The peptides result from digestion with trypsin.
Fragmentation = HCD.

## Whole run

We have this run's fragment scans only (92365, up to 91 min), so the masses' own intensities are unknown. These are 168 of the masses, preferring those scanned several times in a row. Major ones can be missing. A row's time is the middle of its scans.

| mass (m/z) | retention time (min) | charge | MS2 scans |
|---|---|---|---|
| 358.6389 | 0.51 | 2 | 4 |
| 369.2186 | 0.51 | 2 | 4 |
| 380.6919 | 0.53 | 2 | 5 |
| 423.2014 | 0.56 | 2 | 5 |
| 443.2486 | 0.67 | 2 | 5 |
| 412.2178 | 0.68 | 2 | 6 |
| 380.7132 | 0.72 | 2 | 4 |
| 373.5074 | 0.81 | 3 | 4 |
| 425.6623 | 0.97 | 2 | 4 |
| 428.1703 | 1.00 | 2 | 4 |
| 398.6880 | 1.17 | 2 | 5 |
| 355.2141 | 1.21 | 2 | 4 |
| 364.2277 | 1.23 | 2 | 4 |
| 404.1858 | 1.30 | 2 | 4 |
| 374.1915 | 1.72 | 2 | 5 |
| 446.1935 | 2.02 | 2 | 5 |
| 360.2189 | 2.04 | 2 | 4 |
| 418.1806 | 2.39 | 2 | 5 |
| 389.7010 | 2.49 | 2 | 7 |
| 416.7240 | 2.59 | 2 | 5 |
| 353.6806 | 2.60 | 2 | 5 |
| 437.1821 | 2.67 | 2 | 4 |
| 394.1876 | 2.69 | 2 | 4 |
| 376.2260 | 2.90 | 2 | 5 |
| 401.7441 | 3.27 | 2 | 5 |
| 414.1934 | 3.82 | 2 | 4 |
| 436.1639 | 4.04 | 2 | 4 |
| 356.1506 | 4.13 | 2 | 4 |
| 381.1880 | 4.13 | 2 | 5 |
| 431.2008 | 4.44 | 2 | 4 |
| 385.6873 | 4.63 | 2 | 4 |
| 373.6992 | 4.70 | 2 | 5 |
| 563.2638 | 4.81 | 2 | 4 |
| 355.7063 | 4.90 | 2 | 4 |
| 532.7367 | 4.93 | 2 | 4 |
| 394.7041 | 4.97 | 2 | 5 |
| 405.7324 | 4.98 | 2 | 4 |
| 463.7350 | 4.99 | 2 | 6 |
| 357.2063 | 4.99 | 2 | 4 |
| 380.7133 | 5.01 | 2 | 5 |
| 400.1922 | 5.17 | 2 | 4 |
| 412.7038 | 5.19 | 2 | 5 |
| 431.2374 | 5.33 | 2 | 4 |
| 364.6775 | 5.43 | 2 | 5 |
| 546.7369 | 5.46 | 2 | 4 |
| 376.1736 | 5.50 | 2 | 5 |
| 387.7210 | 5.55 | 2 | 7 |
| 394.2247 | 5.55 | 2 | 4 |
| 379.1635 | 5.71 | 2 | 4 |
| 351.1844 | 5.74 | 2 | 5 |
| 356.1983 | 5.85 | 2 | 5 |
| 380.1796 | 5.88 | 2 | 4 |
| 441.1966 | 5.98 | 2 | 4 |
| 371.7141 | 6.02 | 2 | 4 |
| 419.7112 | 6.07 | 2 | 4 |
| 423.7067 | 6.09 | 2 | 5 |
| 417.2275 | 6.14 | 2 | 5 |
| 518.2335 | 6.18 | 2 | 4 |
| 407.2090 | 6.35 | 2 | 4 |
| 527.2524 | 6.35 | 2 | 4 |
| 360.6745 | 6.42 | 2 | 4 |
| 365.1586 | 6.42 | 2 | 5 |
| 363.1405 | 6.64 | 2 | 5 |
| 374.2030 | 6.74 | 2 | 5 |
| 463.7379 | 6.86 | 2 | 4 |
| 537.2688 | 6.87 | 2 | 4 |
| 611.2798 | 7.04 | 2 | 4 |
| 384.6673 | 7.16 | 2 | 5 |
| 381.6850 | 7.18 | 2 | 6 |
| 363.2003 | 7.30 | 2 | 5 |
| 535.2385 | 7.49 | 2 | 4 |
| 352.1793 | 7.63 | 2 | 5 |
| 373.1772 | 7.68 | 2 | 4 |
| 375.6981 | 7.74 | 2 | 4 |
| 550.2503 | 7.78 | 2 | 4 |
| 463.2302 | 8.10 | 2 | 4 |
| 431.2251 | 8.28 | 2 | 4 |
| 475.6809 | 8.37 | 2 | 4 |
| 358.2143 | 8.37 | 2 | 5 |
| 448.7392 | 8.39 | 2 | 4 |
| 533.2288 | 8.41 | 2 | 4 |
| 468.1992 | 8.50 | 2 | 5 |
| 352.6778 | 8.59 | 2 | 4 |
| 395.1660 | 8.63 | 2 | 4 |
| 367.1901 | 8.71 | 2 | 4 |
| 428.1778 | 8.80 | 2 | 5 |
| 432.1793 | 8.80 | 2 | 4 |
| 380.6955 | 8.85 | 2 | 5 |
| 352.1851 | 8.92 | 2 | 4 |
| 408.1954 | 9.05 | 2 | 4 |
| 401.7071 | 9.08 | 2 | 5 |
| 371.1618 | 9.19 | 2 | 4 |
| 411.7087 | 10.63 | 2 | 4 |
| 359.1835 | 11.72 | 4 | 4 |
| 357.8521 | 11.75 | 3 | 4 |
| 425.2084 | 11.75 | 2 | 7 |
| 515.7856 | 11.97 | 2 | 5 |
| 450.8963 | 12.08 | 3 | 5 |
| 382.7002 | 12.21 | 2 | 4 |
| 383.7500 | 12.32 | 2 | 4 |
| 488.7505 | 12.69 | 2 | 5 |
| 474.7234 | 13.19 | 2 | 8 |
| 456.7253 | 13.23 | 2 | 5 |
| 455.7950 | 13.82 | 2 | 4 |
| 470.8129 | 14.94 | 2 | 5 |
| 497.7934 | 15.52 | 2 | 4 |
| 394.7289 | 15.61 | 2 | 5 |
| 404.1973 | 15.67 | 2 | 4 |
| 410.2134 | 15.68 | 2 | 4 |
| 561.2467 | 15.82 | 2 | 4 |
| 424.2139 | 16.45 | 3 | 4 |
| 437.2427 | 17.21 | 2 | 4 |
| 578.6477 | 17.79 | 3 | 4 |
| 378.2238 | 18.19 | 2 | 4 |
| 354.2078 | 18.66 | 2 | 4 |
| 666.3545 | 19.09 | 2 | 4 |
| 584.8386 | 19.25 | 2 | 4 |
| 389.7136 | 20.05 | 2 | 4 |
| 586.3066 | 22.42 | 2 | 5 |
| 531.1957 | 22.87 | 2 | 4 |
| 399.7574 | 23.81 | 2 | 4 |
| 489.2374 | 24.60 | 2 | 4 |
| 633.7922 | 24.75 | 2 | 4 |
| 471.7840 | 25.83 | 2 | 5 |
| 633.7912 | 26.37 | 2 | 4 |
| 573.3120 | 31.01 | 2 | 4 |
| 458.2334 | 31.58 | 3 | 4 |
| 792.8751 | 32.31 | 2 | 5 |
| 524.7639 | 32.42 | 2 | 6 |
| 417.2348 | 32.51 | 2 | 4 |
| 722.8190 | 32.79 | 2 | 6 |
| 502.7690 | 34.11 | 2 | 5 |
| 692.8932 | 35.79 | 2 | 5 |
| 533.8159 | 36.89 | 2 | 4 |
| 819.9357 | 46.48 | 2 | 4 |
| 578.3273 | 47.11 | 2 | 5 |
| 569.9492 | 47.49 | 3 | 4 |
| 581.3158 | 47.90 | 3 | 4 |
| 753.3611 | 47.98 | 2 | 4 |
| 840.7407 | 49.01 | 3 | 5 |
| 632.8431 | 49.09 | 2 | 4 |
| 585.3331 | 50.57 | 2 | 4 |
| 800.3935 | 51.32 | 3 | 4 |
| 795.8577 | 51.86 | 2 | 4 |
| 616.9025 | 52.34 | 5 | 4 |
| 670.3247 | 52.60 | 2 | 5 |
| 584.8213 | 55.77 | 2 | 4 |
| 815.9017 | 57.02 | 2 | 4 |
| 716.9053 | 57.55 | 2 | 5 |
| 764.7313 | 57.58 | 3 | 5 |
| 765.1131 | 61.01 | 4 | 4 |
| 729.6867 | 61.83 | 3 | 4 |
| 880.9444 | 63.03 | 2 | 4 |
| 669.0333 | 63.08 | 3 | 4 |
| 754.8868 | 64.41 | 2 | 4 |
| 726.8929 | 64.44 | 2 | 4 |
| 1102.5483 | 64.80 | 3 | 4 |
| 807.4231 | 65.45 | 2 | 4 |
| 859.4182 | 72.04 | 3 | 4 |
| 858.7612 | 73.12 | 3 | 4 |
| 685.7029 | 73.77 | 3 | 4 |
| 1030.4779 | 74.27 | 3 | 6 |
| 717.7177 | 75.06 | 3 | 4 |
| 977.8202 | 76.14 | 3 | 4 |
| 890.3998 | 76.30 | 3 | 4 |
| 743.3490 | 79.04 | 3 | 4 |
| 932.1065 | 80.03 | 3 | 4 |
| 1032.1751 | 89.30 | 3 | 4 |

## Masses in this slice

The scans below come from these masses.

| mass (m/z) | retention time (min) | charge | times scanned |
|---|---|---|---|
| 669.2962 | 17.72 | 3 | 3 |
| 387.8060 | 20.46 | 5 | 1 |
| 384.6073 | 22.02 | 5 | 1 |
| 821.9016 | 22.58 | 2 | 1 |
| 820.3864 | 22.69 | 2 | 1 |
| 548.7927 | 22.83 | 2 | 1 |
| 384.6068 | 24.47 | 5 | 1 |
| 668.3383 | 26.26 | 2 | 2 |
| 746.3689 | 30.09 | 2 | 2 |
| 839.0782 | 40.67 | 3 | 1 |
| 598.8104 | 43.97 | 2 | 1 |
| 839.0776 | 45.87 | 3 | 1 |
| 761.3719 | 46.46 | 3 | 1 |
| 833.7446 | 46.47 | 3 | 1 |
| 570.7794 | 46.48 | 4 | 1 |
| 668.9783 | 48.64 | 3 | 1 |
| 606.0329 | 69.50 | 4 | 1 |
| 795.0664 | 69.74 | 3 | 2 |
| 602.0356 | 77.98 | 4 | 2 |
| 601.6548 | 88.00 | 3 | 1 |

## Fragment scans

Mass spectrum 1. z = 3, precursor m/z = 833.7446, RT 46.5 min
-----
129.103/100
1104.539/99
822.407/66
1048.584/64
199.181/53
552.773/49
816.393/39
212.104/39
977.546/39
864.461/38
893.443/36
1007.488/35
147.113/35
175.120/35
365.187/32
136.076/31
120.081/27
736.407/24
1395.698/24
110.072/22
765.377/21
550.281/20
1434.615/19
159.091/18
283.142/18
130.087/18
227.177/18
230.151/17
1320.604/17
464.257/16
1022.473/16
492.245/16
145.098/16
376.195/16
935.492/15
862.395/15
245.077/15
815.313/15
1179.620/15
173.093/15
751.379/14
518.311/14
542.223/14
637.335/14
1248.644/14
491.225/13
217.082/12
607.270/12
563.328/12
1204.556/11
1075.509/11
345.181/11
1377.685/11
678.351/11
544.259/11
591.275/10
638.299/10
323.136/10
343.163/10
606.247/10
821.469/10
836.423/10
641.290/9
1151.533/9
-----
Candidate: LISGEHVGALAMSEPNAGSDVVSMK
How sure: 90%
Fragment annotation:
mz,ion
110.072,imm H
129.103,y1-H2O
130.087,y1-NH3
147.113,y1
199.181,a2
212.104,internal PN
217.082,internal SE
227.177,b2
283.142,internal PNA
365.187,y3
464.257,y4
542.223,internal PNAGSD
544.259,y11-NH3++
552.773,y11++
563.328,y5
637.335,b6
678.351,y6
736.407,b7
765.377,y7
822.407,y8
864.461,b9
893.443,y9
977.546,b10
1007.488,y10
1048.584,b11
1104.539,y11
1179.620,b12
1248.644,b13-H2O
1320.604,y13
1377.685,b14-H2O
1395.698,b14

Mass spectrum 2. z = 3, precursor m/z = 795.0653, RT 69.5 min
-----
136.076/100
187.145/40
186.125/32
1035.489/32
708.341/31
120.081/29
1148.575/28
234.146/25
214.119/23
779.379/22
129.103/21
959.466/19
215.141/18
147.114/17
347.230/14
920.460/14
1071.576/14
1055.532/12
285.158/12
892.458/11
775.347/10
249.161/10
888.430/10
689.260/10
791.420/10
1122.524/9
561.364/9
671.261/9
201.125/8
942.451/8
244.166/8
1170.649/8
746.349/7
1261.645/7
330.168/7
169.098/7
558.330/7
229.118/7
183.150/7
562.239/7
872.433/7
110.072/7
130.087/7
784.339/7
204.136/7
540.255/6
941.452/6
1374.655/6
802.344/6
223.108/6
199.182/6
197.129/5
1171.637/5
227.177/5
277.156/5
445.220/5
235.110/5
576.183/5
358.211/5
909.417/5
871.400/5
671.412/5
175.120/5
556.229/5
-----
Candidate: NVAAGM[+15.9949]TGGLAYILDEDDTLISK
How sure: 99%
Fragment annotation:
mz,ion
129.103,y1-H2O
130.087,y1-NH3
136.076,imm Y
147.114,y1
186.125,a2
199.182,internal IL-CO
201.125,internal IS
214.119,b2
227.177,internal IL
229.118,internal LD
234.146,y2
235.110,internal AY
249.161,internal YI-CO
277.156,internal YI
285.158,b3
330.168,internal DTL
347.230,y3
561.364,y5
775.347,b9
791.420,y7
871.400,b10-NH3
888.430,b10
920.460,y8
941.452,b11-H2O
959.466,b11
1035.489,y9
1122.524,b12
1148.575,y10
Apparently also in the isolation window: LTTEIGEQVQIVGDDLLVTNPK (3+), giving b2 215.141, y2 244.166, y3 358.211, y5 558.330, y6 671.412, y10 1071.576, y11 1170.649

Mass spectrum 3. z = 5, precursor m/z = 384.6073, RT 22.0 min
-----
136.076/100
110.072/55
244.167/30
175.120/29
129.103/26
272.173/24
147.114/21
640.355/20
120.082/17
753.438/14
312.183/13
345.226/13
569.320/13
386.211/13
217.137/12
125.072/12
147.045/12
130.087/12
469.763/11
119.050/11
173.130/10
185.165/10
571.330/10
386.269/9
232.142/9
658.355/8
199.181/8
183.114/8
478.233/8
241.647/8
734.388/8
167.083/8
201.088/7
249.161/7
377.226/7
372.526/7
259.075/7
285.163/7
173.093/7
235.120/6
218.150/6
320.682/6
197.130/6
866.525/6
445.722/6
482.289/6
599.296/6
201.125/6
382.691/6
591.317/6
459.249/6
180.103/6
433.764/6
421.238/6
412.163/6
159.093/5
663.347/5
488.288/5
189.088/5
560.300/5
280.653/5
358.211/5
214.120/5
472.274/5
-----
Candidate: YLMQHGSHVILASHLGR
How sure: 99%
Fragment annotation:
mz,ion
110.072,imm H
136.076,imm Y
175.120,y1
214.120,y6+++
232.142,y2
241.647,y4++
249.161,a2
285.163,y5++
320.682,y6++
345.226,y3
377.226,y7++
433.764,y8++
482.289,y4
569.320,y5
640.355,y6
753.438,y7
866.525,y8

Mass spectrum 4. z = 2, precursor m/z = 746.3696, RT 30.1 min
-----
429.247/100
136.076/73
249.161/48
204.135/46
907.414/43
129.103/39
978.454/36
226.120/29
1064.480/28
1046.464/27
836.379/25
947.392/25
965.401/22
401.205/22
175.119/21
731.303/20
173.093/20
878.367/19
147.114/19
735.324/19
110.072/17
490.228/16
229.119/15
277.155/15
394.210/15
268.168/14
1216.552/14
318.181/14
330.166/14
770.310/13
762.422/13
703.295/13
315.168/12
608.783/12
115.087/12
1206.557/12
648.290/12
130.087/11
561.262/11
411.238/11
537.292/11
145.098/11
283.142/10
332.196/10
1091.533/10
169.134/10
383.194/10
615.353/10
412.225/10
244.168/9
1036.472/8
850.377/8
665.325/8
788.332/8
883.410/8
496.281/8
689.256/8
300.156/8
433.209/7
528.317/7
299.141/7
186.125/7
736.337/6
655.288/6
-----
Candidate: ATLDLAATSSGGEGNK
How sure: 99%
Fragment annotation:
mz,ion
129.103,y1-H2O
130.087,y1-NH3
145.098,a2
147.114,y1
173.093,b2
268.168,b3-H2O
300.156,internal DLA
318.181,y3
330.166,internal TLD
383.194,b4-H2O
401.205,b4
496.281,b5-H2O
561.262,y6
648.290,y7
735.324,y8
836.379,y9
907.414,y10
978.454,y11
1091.533,y12
1206.557,y13

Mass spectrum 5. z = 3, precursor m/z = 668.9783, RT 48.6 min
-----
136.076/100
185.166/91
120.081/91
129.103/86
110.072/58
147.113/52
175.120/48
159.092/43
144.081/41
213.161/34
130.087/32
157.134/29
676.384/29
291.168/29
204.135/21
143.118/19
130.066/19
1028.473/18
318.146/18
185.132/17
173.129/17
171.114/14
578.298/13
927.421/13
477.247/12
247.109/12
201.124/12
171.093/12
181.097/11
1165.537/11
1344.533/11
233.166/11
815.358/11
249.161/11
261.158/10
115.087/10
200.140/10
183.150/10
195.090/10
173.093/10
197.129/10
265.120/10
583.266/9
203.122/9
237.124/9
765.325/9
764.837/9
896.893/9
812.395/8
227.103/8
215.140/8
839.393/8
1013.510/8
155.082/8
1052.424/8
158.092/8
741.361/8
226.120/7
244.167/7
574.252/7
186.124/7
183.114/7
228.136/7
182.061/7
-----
Candidate: none found

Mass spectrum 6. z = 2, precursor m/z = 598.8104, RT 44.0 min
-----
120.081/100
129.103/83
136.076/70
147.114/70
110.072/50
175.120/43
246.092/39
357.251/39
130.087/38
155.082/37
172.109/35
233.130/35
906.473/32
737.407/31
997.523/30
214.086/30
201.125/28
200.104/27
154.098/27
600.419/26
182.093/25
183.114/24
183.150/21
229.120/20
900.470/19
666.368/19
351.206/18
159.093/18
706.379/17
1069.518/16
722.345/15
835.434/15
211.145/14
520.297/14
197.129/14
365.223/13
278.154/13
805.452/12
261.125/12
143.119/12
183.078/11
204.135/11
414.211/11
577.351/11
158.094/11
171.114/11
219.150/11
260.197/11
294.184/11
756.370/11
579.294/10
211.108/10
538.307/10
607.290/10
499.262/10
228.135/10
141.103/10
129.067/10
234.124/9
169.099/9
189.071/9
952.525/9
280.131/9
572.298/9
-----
Candidate: QAPYAGAFLMK
How sure: 99%
Fragment annotation:
mz,ion
120.081,imm F
129.103,y1-H2O
130.087,y1-NH3
136.076,imm Y
147.114,y1
172.109,a2
182.093,b2-H2O
183.078,b2-NH3
200.104,b2
261.125,y2-NH3
278.154,y2
280.131,b3-NH3
499.262,y9++
520.297,y4-H2O
538.307,y4
607.290,internal PYAGAF
666.368,y6
737.407,y7
900.470,y8
997.523,y9

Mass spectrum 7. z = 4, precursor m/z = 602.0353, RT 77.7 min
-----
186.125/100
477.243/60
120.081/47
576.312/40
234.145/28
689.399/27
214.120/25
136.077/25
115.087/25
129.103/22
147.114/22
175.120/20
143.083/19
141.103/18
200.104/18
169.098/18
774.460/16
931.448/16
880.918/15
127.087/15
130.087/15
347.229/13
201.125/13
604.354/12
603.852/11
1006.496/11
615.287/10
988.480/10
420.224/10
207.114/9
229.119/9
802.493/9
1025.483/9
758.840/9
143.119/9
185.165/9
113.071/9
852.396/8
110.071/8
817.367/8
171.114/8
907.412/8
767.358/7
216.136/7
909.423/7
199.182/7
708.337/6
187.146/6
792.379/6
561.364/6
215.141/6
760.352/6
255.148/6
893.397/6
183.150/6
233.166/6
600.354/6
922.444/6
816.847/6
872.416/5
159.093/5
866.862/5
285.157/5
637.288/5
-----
Against scan 2, this peptide measures about 21.94 Da heavier. Recurring here: scan 2's b2, b3, y1, y2, y3 and y5.
Candidate: NVAAGMTGGLAYILDEDDTLISK and a calcium ion in place of two protons (+37.947 Da), position not fixed by the fragments
How sure: 90%
Fragment annotation:
mz,ion
129.103,y1-H2O
130.087,y1-NH3
136.077,imm Y
147.114,y1
186.125,a2
200.104,internal AAG
214.120,b2
216.136,y2-H2O
234.145,y2
285.157,b3
347.229,y3
561.364,y5
758.840,y13-NH3++
767.358,y13++
852.396,y15++
880.918,y16++
922.444,y17-H2O++
931.448,y17++
1025.483,y19++

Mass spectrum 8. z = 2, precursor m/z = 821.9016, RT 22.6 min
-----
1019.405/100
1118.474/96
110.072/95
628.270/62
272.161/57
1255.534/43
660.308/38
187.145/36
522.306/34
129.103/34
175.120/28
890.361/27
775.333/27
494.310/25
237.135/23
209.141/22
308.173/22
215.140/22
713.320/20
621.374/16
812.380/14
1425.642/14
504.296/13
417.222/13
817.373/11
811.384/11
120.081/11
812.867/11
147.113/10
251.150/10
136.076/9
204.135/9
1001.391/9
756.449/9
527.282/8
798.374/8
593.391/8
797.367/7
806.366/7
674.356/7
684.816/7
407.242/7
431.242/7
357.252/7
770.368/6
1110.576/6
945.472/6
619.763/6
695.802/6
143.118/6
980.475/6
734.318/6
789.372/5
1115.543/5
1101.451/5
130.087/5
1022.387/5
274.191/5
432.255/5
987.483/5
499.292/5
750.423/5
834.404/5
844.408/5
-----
Candidate: TLGLHVEDDNENQR at M+3
How sure: 90%
Fragment annotation:
mz,ion
110.072,imm H
175.120,y1
187.145,a2
209.141,internal HV-CO
215.140,b2
237.135,internal HV
251.150,internal LH
272.161,b3
308.173,internal GLH
407.242,internal GLHV
417.222,y3
494.310,a5
504.296,b5-H2O
522.306,b5
619.763,y10-NH3++
621.374,b6
628.270,y10++
660.308,y5
684.816,y11++
713.320,y12++
750.423,b7
775.333,y6
811.384,precursor-H2O++
890.361,y7
980.475,b9
1001.391,y8-H2O
1019.405,y8
1101.451,y9-NH3
1118.474,y9
1255.534,y10
1425.642,y12

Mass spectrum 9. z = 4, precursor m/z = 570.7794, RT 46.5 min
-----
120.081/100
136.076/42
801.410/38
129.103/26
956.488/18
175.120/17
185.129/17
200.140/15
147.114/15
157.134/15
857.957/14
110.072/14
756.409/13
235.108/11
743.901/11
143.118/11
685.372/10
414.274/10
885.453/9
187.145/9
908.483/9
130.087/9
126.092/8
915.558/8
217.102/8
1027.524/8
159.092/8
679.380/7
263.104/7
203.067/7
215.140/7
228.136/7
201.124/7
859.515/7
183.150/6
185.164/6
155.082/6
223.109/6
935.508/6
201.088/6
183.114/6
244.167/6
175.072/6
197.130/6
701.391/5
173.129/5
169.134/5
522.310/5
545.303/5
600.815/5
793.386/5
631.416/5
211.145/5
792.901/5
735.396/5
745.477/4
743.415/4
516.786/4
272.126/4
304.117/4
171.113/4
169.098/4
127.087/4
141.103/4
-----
Candidate: FDSDTIDETDRLEETLKPR
How sure: 90%
Fragment annotation:
mz,ion
120.081,imm F
175.120,y1
235.108,a2
263.104,b2
304.117,internal SDT
679.380,y11++
743.901,y12++
792.901,y13-NH3++
801.410,y13++
857.957,y14++
908.483,y15++
Apparently also in the isolation window: LAAEAYSIFR (2+), giving b2 185.129, y4 522.310, y5 685.372, y6 756.409, y7 885.453, y8 956.488, y9 1027.524

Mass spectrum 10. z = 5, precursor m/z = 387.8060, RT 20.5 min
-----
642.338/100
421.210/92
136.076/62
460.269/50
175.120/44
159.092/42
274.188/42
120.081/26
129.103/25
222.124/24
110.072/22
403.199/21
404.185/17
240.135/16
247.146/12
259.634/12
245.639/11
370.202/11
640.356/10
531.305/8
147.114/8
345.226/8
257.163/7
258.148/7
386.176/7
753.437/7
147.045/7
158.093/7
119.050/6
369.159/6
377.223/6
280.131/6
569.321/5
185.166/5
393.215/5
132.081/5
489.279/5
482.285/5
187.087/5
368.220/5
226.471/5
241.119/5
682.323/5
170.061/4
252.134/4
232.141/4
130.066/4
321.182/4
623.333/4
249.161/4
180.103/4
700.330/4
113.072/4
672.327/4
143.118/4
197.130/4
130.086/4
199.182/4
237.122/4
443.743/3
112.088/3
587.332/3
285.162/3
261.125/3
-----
Relative to scan 3, this peptide measures about 15.99 Da heavier. The peaks in common include that scan's y2, y3, y4, y5, y5++, y6, y7 and y7++.
Candidate: YLM[+15.9949]QHGSHVILASHLGR
How sure: 85%
Alternative assignments: YLMQH[+15.9949]GSHVILASHLGR (prob. 5%); YLMQHGSH[+15.9949]VILASHLGR (prob. 5%)
The site of the modification is ambiguous.
Fragment annotation, taking the likeliest candidate:
mz,ion
110.072,imm H
112.088,imm R-NH3
136.076,imm Y
158.093,y1-NH3
175.120,y1
232.141,y2
249.161,a2
285.162,y5++
345.226,y3
368.220,y10+++
377.223,y7++
482.285,y4
569.321,y5
623.333,y6-NH3
640.356,y6
753.437,y7

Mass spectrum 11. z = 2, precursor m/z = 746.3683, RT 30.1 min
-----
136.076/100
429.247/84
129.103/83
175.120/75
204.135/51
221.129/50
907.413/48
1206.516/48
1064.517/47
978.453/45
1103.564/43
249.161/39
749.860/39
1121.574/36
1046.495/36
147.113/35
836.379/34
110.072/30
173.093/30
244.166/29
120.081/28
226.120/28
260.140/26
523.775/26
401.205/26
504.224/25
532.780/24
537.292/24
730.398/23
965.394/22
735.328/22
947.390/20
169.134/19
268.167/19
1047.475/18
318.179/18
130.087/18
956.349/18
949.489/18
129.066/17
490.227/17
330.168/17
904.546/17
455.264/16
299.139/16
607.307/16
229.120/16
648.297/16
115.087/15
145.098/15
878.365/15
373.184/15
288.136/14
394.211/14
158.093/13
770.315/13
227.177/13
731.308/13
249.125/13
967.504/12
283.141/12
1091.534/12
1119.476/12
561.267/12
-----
Same precursor as scan 4 and at about the same time. Shared peaks include scan 4's y3, y6, y7, y8, y9, y10, y11 and y12.
Candidate: ATLDLAATSSGGEGNK
How sure: 99%
Fragment annotation:
mz,ion
129.103,y1-H2O
130.087,y1-NH3
145.098,a2
147.113,y1
173.093,b2
268.167,b3-H2O
318.179,y3
401.205,b4
561.267,y6
648.297,y7
735.328,y8
836.379,y9
907.413,y10
978.453,y11
1091.534,y12

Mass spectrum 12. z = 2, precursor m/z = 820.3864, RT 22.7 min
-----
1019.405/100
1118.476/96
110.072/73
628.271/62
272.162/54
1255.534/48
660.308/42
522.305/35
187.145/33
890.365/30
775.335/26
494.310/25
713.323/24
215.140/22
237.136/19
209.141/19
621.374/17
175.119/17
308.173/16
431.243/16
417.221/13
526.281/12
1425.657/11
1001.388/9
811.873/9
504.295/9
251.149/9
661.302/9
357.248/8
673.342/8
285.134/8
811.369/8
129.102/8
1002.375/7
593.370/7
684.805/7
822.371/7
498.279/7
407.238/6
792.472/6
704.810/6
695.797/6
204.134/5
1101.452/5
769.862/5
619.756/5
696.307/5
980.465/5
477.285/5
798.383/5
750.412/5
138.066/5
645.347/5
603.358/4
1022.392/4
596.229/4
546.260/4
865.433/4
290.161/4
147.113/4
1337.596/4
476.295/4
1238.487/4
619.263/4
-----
Candidate: TLGLHVEDDNENQR
How sure: 99%
Fragment annotation:
mz,ion
110.072,imm H
175.119,y1
187.145,a2
209.141,internal HV-CO
215.140,b2
237.136,internal HV
251.149,internal LH
272.162,b3
308.173,internal GLH
407.238,internal GLHV
417.221,y3
494.310,a5
504.295,b5-H2O
522.305,b5
546.260,y4
603.358,b6-H2O
619.263,y10-H2O++
619.756,y10-NH3++
621.374,b6
628.271,y10++
660.308,y5
684.805,y11++
704.810,y12-NH3++
713.323,y12++
750.412,b7
769.862,y13++
775.335,y6
811.873,precursor-NH3++
865.433,b8
890.365,y7
980.465,b9
1001.388,y8-H2O
1002.375,y8-NH3
1019.405,y8
1101.452,y9-NH3
1118.476,y9
1255.534,y10
1337.596,b12
1425.657,y12

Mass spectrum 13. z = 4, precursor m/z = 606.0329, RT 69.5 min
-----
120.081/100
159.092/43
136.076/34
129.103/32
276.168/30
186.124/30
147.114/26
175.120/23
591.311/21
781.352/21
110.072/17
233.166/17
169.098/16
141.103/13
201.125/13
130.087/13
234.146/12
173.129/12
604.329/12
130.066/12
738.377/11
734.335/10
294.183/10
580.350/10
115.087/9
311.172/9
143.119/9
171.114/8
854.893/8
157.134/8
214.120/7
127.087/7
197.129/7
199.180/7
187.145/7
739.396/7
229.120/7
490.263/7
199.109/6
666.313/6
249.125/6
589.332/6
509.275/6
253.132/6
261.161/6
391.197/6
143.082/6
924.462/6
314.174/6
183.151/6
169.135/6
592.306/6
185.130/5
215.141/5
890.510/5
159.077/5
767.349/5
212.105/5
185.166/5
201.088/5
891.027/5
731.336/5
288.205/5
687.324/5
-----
Candidate: NVAAGM[+15.9949]TGGLAYILDEDDTLISK plus a calcium ion in place of two protons (+37.947 Da), site not determined
How sure: 40%
Fragment annotation:
mz,ion
129.103,y1-H2O
130.087,y1-NH3
136.076,imm Y
147.114,y1
186.124,a2
214.120,b2
234.146,y2
767.349,y13++

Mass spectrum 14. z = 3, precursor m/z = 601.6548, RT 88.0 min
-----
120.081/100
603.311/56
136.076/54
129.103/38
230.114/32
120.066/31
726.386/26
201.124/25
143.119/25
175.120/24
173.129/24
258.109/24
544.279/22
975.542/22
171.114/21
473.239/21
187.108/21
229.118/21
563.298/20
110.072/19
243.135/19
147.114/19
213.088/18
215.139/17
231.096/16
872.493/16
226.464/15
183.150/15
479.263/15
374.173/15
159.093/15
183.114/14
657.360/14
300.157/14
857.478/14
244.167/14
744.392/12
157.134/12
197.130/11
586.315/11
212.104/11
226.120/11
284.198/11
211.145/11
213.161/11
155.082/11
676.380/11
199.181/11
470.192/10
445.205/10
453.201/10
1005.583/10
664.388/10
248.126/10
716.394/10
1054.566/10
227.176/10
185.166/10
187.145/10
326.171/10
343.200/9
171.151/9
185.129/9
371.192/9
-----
Candidate: APFEVISLAGSIADALQT
How sure: 90%
Fragment annotation:
mz,ion
120.066,y1
120.081,imm F
230.114,y2-H2O
231.096,y2-NH3
248.126,y2
258.109,internal ADA
300.157,internal IAD
343.200,y3-H2O
371.192,internal IADA
374.173,internal PFE
445.205,b4
473.239,internal PFEV
544.279,b5
657.360,b6
716.394,a7
726.386,b7-H2O
744.392,b7
857.478,b8
1054.566,b11-H2O

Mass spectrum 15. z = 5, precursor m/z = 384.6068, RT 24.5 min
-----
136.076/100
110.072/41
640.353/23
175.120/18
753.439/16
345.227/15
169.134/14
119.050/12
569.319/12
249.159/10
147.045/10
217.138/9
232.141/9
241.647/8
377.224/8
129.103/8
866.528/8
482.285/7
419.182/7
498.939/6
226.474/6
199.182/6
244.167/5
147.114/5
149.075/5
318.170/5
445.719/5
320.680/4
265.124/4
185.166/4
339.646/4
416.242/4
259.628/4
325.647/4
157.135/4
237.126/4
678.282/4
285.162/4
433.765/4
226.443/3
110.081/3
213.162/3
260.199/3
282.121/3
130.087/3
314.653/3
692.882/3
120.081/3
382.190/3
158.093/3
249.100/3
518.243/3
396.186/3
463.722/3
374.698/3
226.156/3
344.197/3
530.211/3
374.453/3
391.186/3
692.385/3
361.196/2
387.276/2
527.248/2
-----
Same precursor as scan 3, but 2 min later. Recurring here: that scan's y5, y5++, y6, y6++, y7, y7++, y8 and y8++.
Candidate: YLMQHGSHVILASHLGR
How sure: 99%
Fragment annotation:
mz,ion
110.072,imm H
136.076,imm Y
158.093,y1-NH3
175.120,y1
185.166,internal VI-CO
213.162,internal VI
232.141,y2
241.647,y4++
249.159,a2
282.121,internal HGS
285.162,y5++
320.680,y6++
345.227,y3
377.224,y7++
416.242,y12+++
419.182,internal HGSH
433.765,y8++
482.285,y4
518.243,b4-H2O
527.248,b9++
569.319,y5
640.353,y6
692.385,y13++
692.882,y13++ isotope
753.439,y7
866.528,y8

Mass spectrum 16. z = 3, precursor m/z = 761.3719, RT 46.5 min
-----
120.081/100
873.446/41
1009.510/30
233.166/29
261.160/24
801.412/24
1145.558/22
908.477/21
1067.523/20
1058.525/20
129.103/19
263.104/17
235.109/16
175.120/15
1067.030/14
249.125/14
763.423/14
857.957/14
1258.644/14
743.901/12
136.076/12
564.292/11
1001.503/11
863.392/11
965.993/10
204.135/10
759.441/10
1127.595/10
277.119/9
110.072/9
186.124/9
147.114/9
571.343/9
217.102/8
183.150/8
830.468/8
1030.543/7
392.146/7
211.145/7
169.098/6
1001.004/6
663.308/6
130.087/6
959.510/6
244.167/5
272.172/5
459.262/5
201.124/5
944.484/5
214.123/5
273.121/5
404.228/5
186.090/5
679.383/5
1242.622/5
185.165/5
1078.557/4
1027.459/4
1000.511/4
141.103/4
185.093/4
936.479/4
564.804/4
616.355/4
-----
Candidate: FDSDTIDETDRLEETLKPR at M+2
How sure: 99%
Fragment annotation:
mz,ion
120.081,imm F
175.120,y1
235.109,a2
263.104,b2
272.172,y2
571.343,y9++
679.383,y11++
743.901,y12++
801.412,y13++
857.957,y14++
908.477,y15++
965.993,y16++
1000.511,y17-H2O++
1001.004,y17-NH3++
1001.503,y17-NH3++ isotope
1009.510,y17++
1067.030,y18++
1067.523,y18++ isotope

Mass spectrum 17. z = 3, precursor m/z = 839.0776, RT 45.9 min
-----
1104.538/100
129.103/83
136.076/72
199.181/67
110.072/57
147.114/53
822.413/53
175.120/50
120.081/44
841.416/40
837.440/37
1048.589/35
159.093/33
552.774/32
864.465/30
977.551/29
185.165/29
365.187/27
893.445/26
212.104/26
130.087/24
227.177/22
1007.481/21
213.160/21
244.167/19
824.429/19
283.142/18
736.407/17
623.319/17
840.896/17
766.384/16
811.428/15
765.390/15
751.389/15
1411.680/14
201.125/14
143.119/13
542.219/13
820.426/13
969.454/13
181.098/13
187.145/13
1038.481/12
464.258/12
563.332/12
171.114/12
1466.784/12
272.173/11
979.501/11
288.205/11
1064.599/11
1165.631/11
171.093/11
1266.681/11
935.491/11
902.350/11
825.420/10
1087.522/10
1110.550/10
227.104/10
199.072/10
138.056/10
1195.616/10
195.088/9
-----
Relative to scan 1, the neutral mass is about 16.00 Da heavier. Shared peaks include that scan's y4, y5, y7, y8, y9, y10, y11 and y11++. Shifted by that mass: that scan's b12 to 1195.616, b14 to 1411.680.
Candidate: LISGEHVGALAM[+15.9949]SEPNAGSDVVSMK
How sure: 85%
Fragment annotation:
mz,ion
110.072,imm H
129.103,y1-H2O
130.087,y1-NH3
147.114,y1
199.181,a2
201.125,internal IS
212.104,internal PN
227.104,internal EP
227.177,b2
283.142,internal PNA
365.187,y3
464.258,y4
552.774,y11++
563.332,y5
736.407,b7
765.390,y7
822.413,y8
864.465,b9
893.445,y9
977.551,b10
1007.481,y10
1048.589,b11
1087.522,y11-NH3
1104.538,y11
1110.550,b23-H2O++
1195.616,b12
1411.680,b14

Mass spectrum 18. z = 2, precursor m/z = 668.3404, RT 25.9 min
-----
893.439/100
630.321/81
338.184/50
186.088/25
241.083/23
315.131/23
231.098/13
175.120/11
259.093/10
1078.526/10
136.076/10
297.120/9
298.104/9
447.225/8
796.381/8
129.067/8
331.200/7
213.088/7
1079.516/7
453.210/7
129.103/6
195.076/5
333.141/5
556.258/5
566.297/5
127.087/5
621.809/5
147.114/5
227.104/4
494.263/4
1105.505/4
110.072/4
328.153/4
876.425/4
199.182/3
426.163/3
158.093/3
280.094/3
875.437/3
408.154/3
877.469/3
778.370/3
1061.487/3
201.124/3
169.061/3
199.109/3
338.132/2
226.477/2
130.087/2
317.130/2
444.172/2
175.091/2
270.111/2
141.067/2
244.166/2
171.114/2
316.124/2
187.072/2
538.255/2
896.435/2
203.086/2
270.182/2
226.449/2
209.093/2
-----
Candidate: unassigned
Part of the spectrum fits: EEGQPETLDYR (2+), giving y1 175.120, b2 259.093, y2 338.184, b4 444.172, y3 453.210, y4 566.297, y6 796.381, y7 893.439

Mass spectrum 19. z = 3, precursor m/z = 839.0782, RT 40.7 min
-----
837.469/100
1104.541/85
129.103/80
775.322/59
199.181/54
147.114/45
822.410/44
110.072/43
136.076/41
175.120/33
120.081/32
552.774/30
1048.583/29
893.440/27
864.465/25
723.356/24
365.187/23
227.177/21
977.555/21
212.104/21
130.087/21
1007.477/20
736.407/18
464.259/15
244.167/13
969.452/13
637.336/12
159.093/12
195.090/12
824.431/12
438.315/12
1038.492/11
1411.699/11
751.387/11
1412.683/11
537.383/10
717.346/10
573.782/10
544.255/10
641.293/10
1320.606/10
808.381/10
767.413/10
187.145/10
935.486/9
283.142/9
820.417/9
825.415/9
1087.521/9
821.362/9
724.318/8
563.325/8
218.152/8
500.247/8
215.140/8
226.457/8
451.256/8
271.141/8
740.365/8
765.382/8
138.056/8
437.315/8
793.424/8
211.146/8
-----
The same precursor as scan 17, but 5 min earlier. Recurring here: that scan's y4, y5, y7, y8, y9, y10, y11 and y11++.
Candidate: LISGEHVGALAM[+15.9949]SEPNAGSDVVSMK
How sure: 90%
Fragment annotation:
mz,ion
110.072,imm H
129.103,y1-H2O
130.087,y1-NH3
147.114,y1
199.181,a2
212.104,internal PN
227.177,b2
283.142,internal PNA
365.187,y3
464.259,y4
544.255,y11-NH3++
552.774,y11++
563.325,y5
637.336,b6
736.407,b7
765.382,y7
793.424,b8
822.410,y8
864.465,b9
893.440,y9
977.555,b10
1007.477,y10
1048.583,b11
1087.521,y11-NH3
1104.541,y11
1320.606,y13
1411.699,b14

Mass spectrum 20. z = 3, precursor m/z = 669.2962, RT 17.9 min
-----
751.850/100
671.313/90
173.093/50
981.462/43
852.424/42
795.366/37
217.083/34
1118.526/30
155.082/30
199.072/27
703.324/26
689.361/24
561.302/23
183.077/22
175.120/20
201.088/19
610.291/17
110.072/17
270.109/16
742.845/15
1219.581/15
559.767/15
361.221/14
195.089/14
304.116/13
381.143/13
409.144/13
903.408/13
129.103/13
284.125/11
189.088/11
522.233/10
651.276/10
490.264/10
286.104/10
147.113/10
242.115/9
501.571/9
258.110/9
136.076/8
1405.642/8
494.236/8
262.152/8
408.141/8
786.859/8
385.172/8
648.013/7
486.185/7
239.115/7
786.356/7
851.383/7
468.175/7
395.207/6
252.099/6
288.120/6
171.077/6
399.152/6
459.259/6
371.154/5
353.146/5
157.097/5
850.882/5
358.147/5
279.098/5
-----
Candidate: EASESPGETHEYQAEVSR
How sure: 99%
Fragment annotation:
mz,ion
110.072,imm H
136.076,imm Y
155.082,internal PG
173.093,a2
175.120,y1
183.077,b2-H2O
189.088,internal SE-CO
199.072,internal SE-H2O
201.088,b2
217.083,internal SE
239.115,internal TH
242.115,internal SPG
262.152,y2
270.109,b3-H2O
284.125,internal PGE
286.104,internal SES-H2O
288.120,b3
304.116,internal SES
361.221,y3
385.172,internal PGET
399.152,b4-H2O
486.185,b5-H2O
490.264,y4
522.233,internal PGETH
559.767,y9++
561.302,y5
610.291,y10++
651.276,internal PGETHE
689.361,y6
703.324,y12++
742.845,y13-H2O++
751.850,y13++
786.356,y14-H2O++
786.859,y14-NH3++
795.366,y14++
850.882,y15-H2O++
851.383,y15-H2O++ isotope
852.424,y7
903.408,y16++
981.462,y8
1118.526,y9
1219.581,y10
1405.642,y12

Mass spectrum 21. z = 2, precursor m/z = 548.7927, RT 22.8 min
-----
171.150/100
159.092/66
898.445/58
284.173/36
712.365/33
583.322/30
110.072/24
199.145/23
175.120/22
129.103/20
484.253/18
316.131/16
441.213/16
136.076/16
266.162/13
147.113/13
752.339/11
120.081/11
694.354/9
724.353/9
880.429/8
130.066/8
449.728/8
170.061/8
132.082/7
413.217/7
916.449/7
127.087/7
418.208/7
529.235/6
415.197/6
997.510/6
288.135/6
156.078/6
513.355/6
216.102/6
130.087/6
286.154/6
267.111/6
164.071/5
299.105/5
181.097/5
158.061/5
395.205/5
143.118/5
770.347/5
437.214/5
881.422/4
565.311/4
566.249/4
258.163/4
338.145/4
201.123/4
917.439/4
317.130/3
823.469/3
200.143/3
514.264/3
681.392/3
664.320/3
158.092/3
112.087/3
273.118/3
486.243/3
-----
Candidate: VVWEVAEHK
How sure: 99%
Fragment annotation:
mz,ion
110.072,imm H
129.103,y1-H2O
130.087,y1-NH3
147.113,y1
159.092,imm W
171.150,a2
199.145,b2
258.163,internal VW-CO
266.162,y2-H2O
267.111,internal EH
284.173,y2
286.154,internal VW
288.135,internal WE-CO
316.131,internal WE
338.145,internal AEH
395.205,y3-H2O
413.217,y3
415.197,internal VWE
437.214,internal VAEH
441.213,y7-NH3++
449.728,y7++
484.253,y4
514.264,b4
565.311,y5-H2O
583.322,y5
694.354,y6-H2O
712.365,y6
880.429,y7-H2O
881.422,y7-NH3
898.445,y7
997.510,y8

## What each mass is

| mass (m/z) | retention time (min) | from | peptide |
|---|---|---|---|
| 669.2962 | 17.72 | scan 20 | EASESPGETHEYQAEVSR |
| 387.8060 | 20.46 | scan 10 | YLM[+15.9949]QHGSHVILASHLGR (site uncertain) |
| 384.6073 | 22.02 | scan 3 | YLMQHGSHVILASHLGR |
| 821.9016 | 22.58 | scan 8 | TLGLHVEDDNENQR at M+3 |
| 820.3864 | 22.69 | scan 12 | TLGLHVEDDNENQR |
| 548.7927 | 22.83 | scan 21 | VVWEVAEHK |
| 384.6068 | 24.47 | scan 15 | YLMQHGSHVILASHLGR |
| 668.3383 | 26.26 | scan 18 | no label |
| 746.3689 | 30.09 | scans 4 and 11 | ATLDLAATSSGGEGNK |
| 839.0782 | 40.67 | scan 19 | LISGEHVGALAM[+15.9949]SEPNAGSDVVSMK |
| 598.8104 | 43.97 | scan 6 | QAPYAGAFLMK |
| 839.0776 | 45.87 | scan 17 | LISGEHVGALAM[+15.9949]SEPNAGSDVVSMK |
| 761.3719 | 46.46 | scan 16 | FDSDTIDETDRLEETLKPR at M+2 |
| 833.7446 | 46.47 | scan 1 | LISGEHVGALAMSEPNAGSDVVSMK |
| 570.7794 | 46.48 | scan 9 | FDSDTIDETDRLEETLKPR |
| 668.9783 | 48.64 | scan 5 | no label |
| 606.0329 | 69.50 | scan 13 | NVAAGM[+15.9949]TGGLAYILDEDDTLISK, carrying a calcium ion in place of two protons (+37.947 Da) at an undetermined site (only a guess) |
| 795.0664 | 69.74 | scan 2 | NVAAGM[+15.9949]TGGLAYILDEDDTLISK |
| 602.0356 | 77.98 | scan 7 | NVAAGMTGGLAYILDEDDTLISK and a calcium ion in place of two protons (+37.947 Da), position not fixed by the fragments |
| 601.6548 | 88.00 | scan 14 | APFEVISLAGSIADALQT |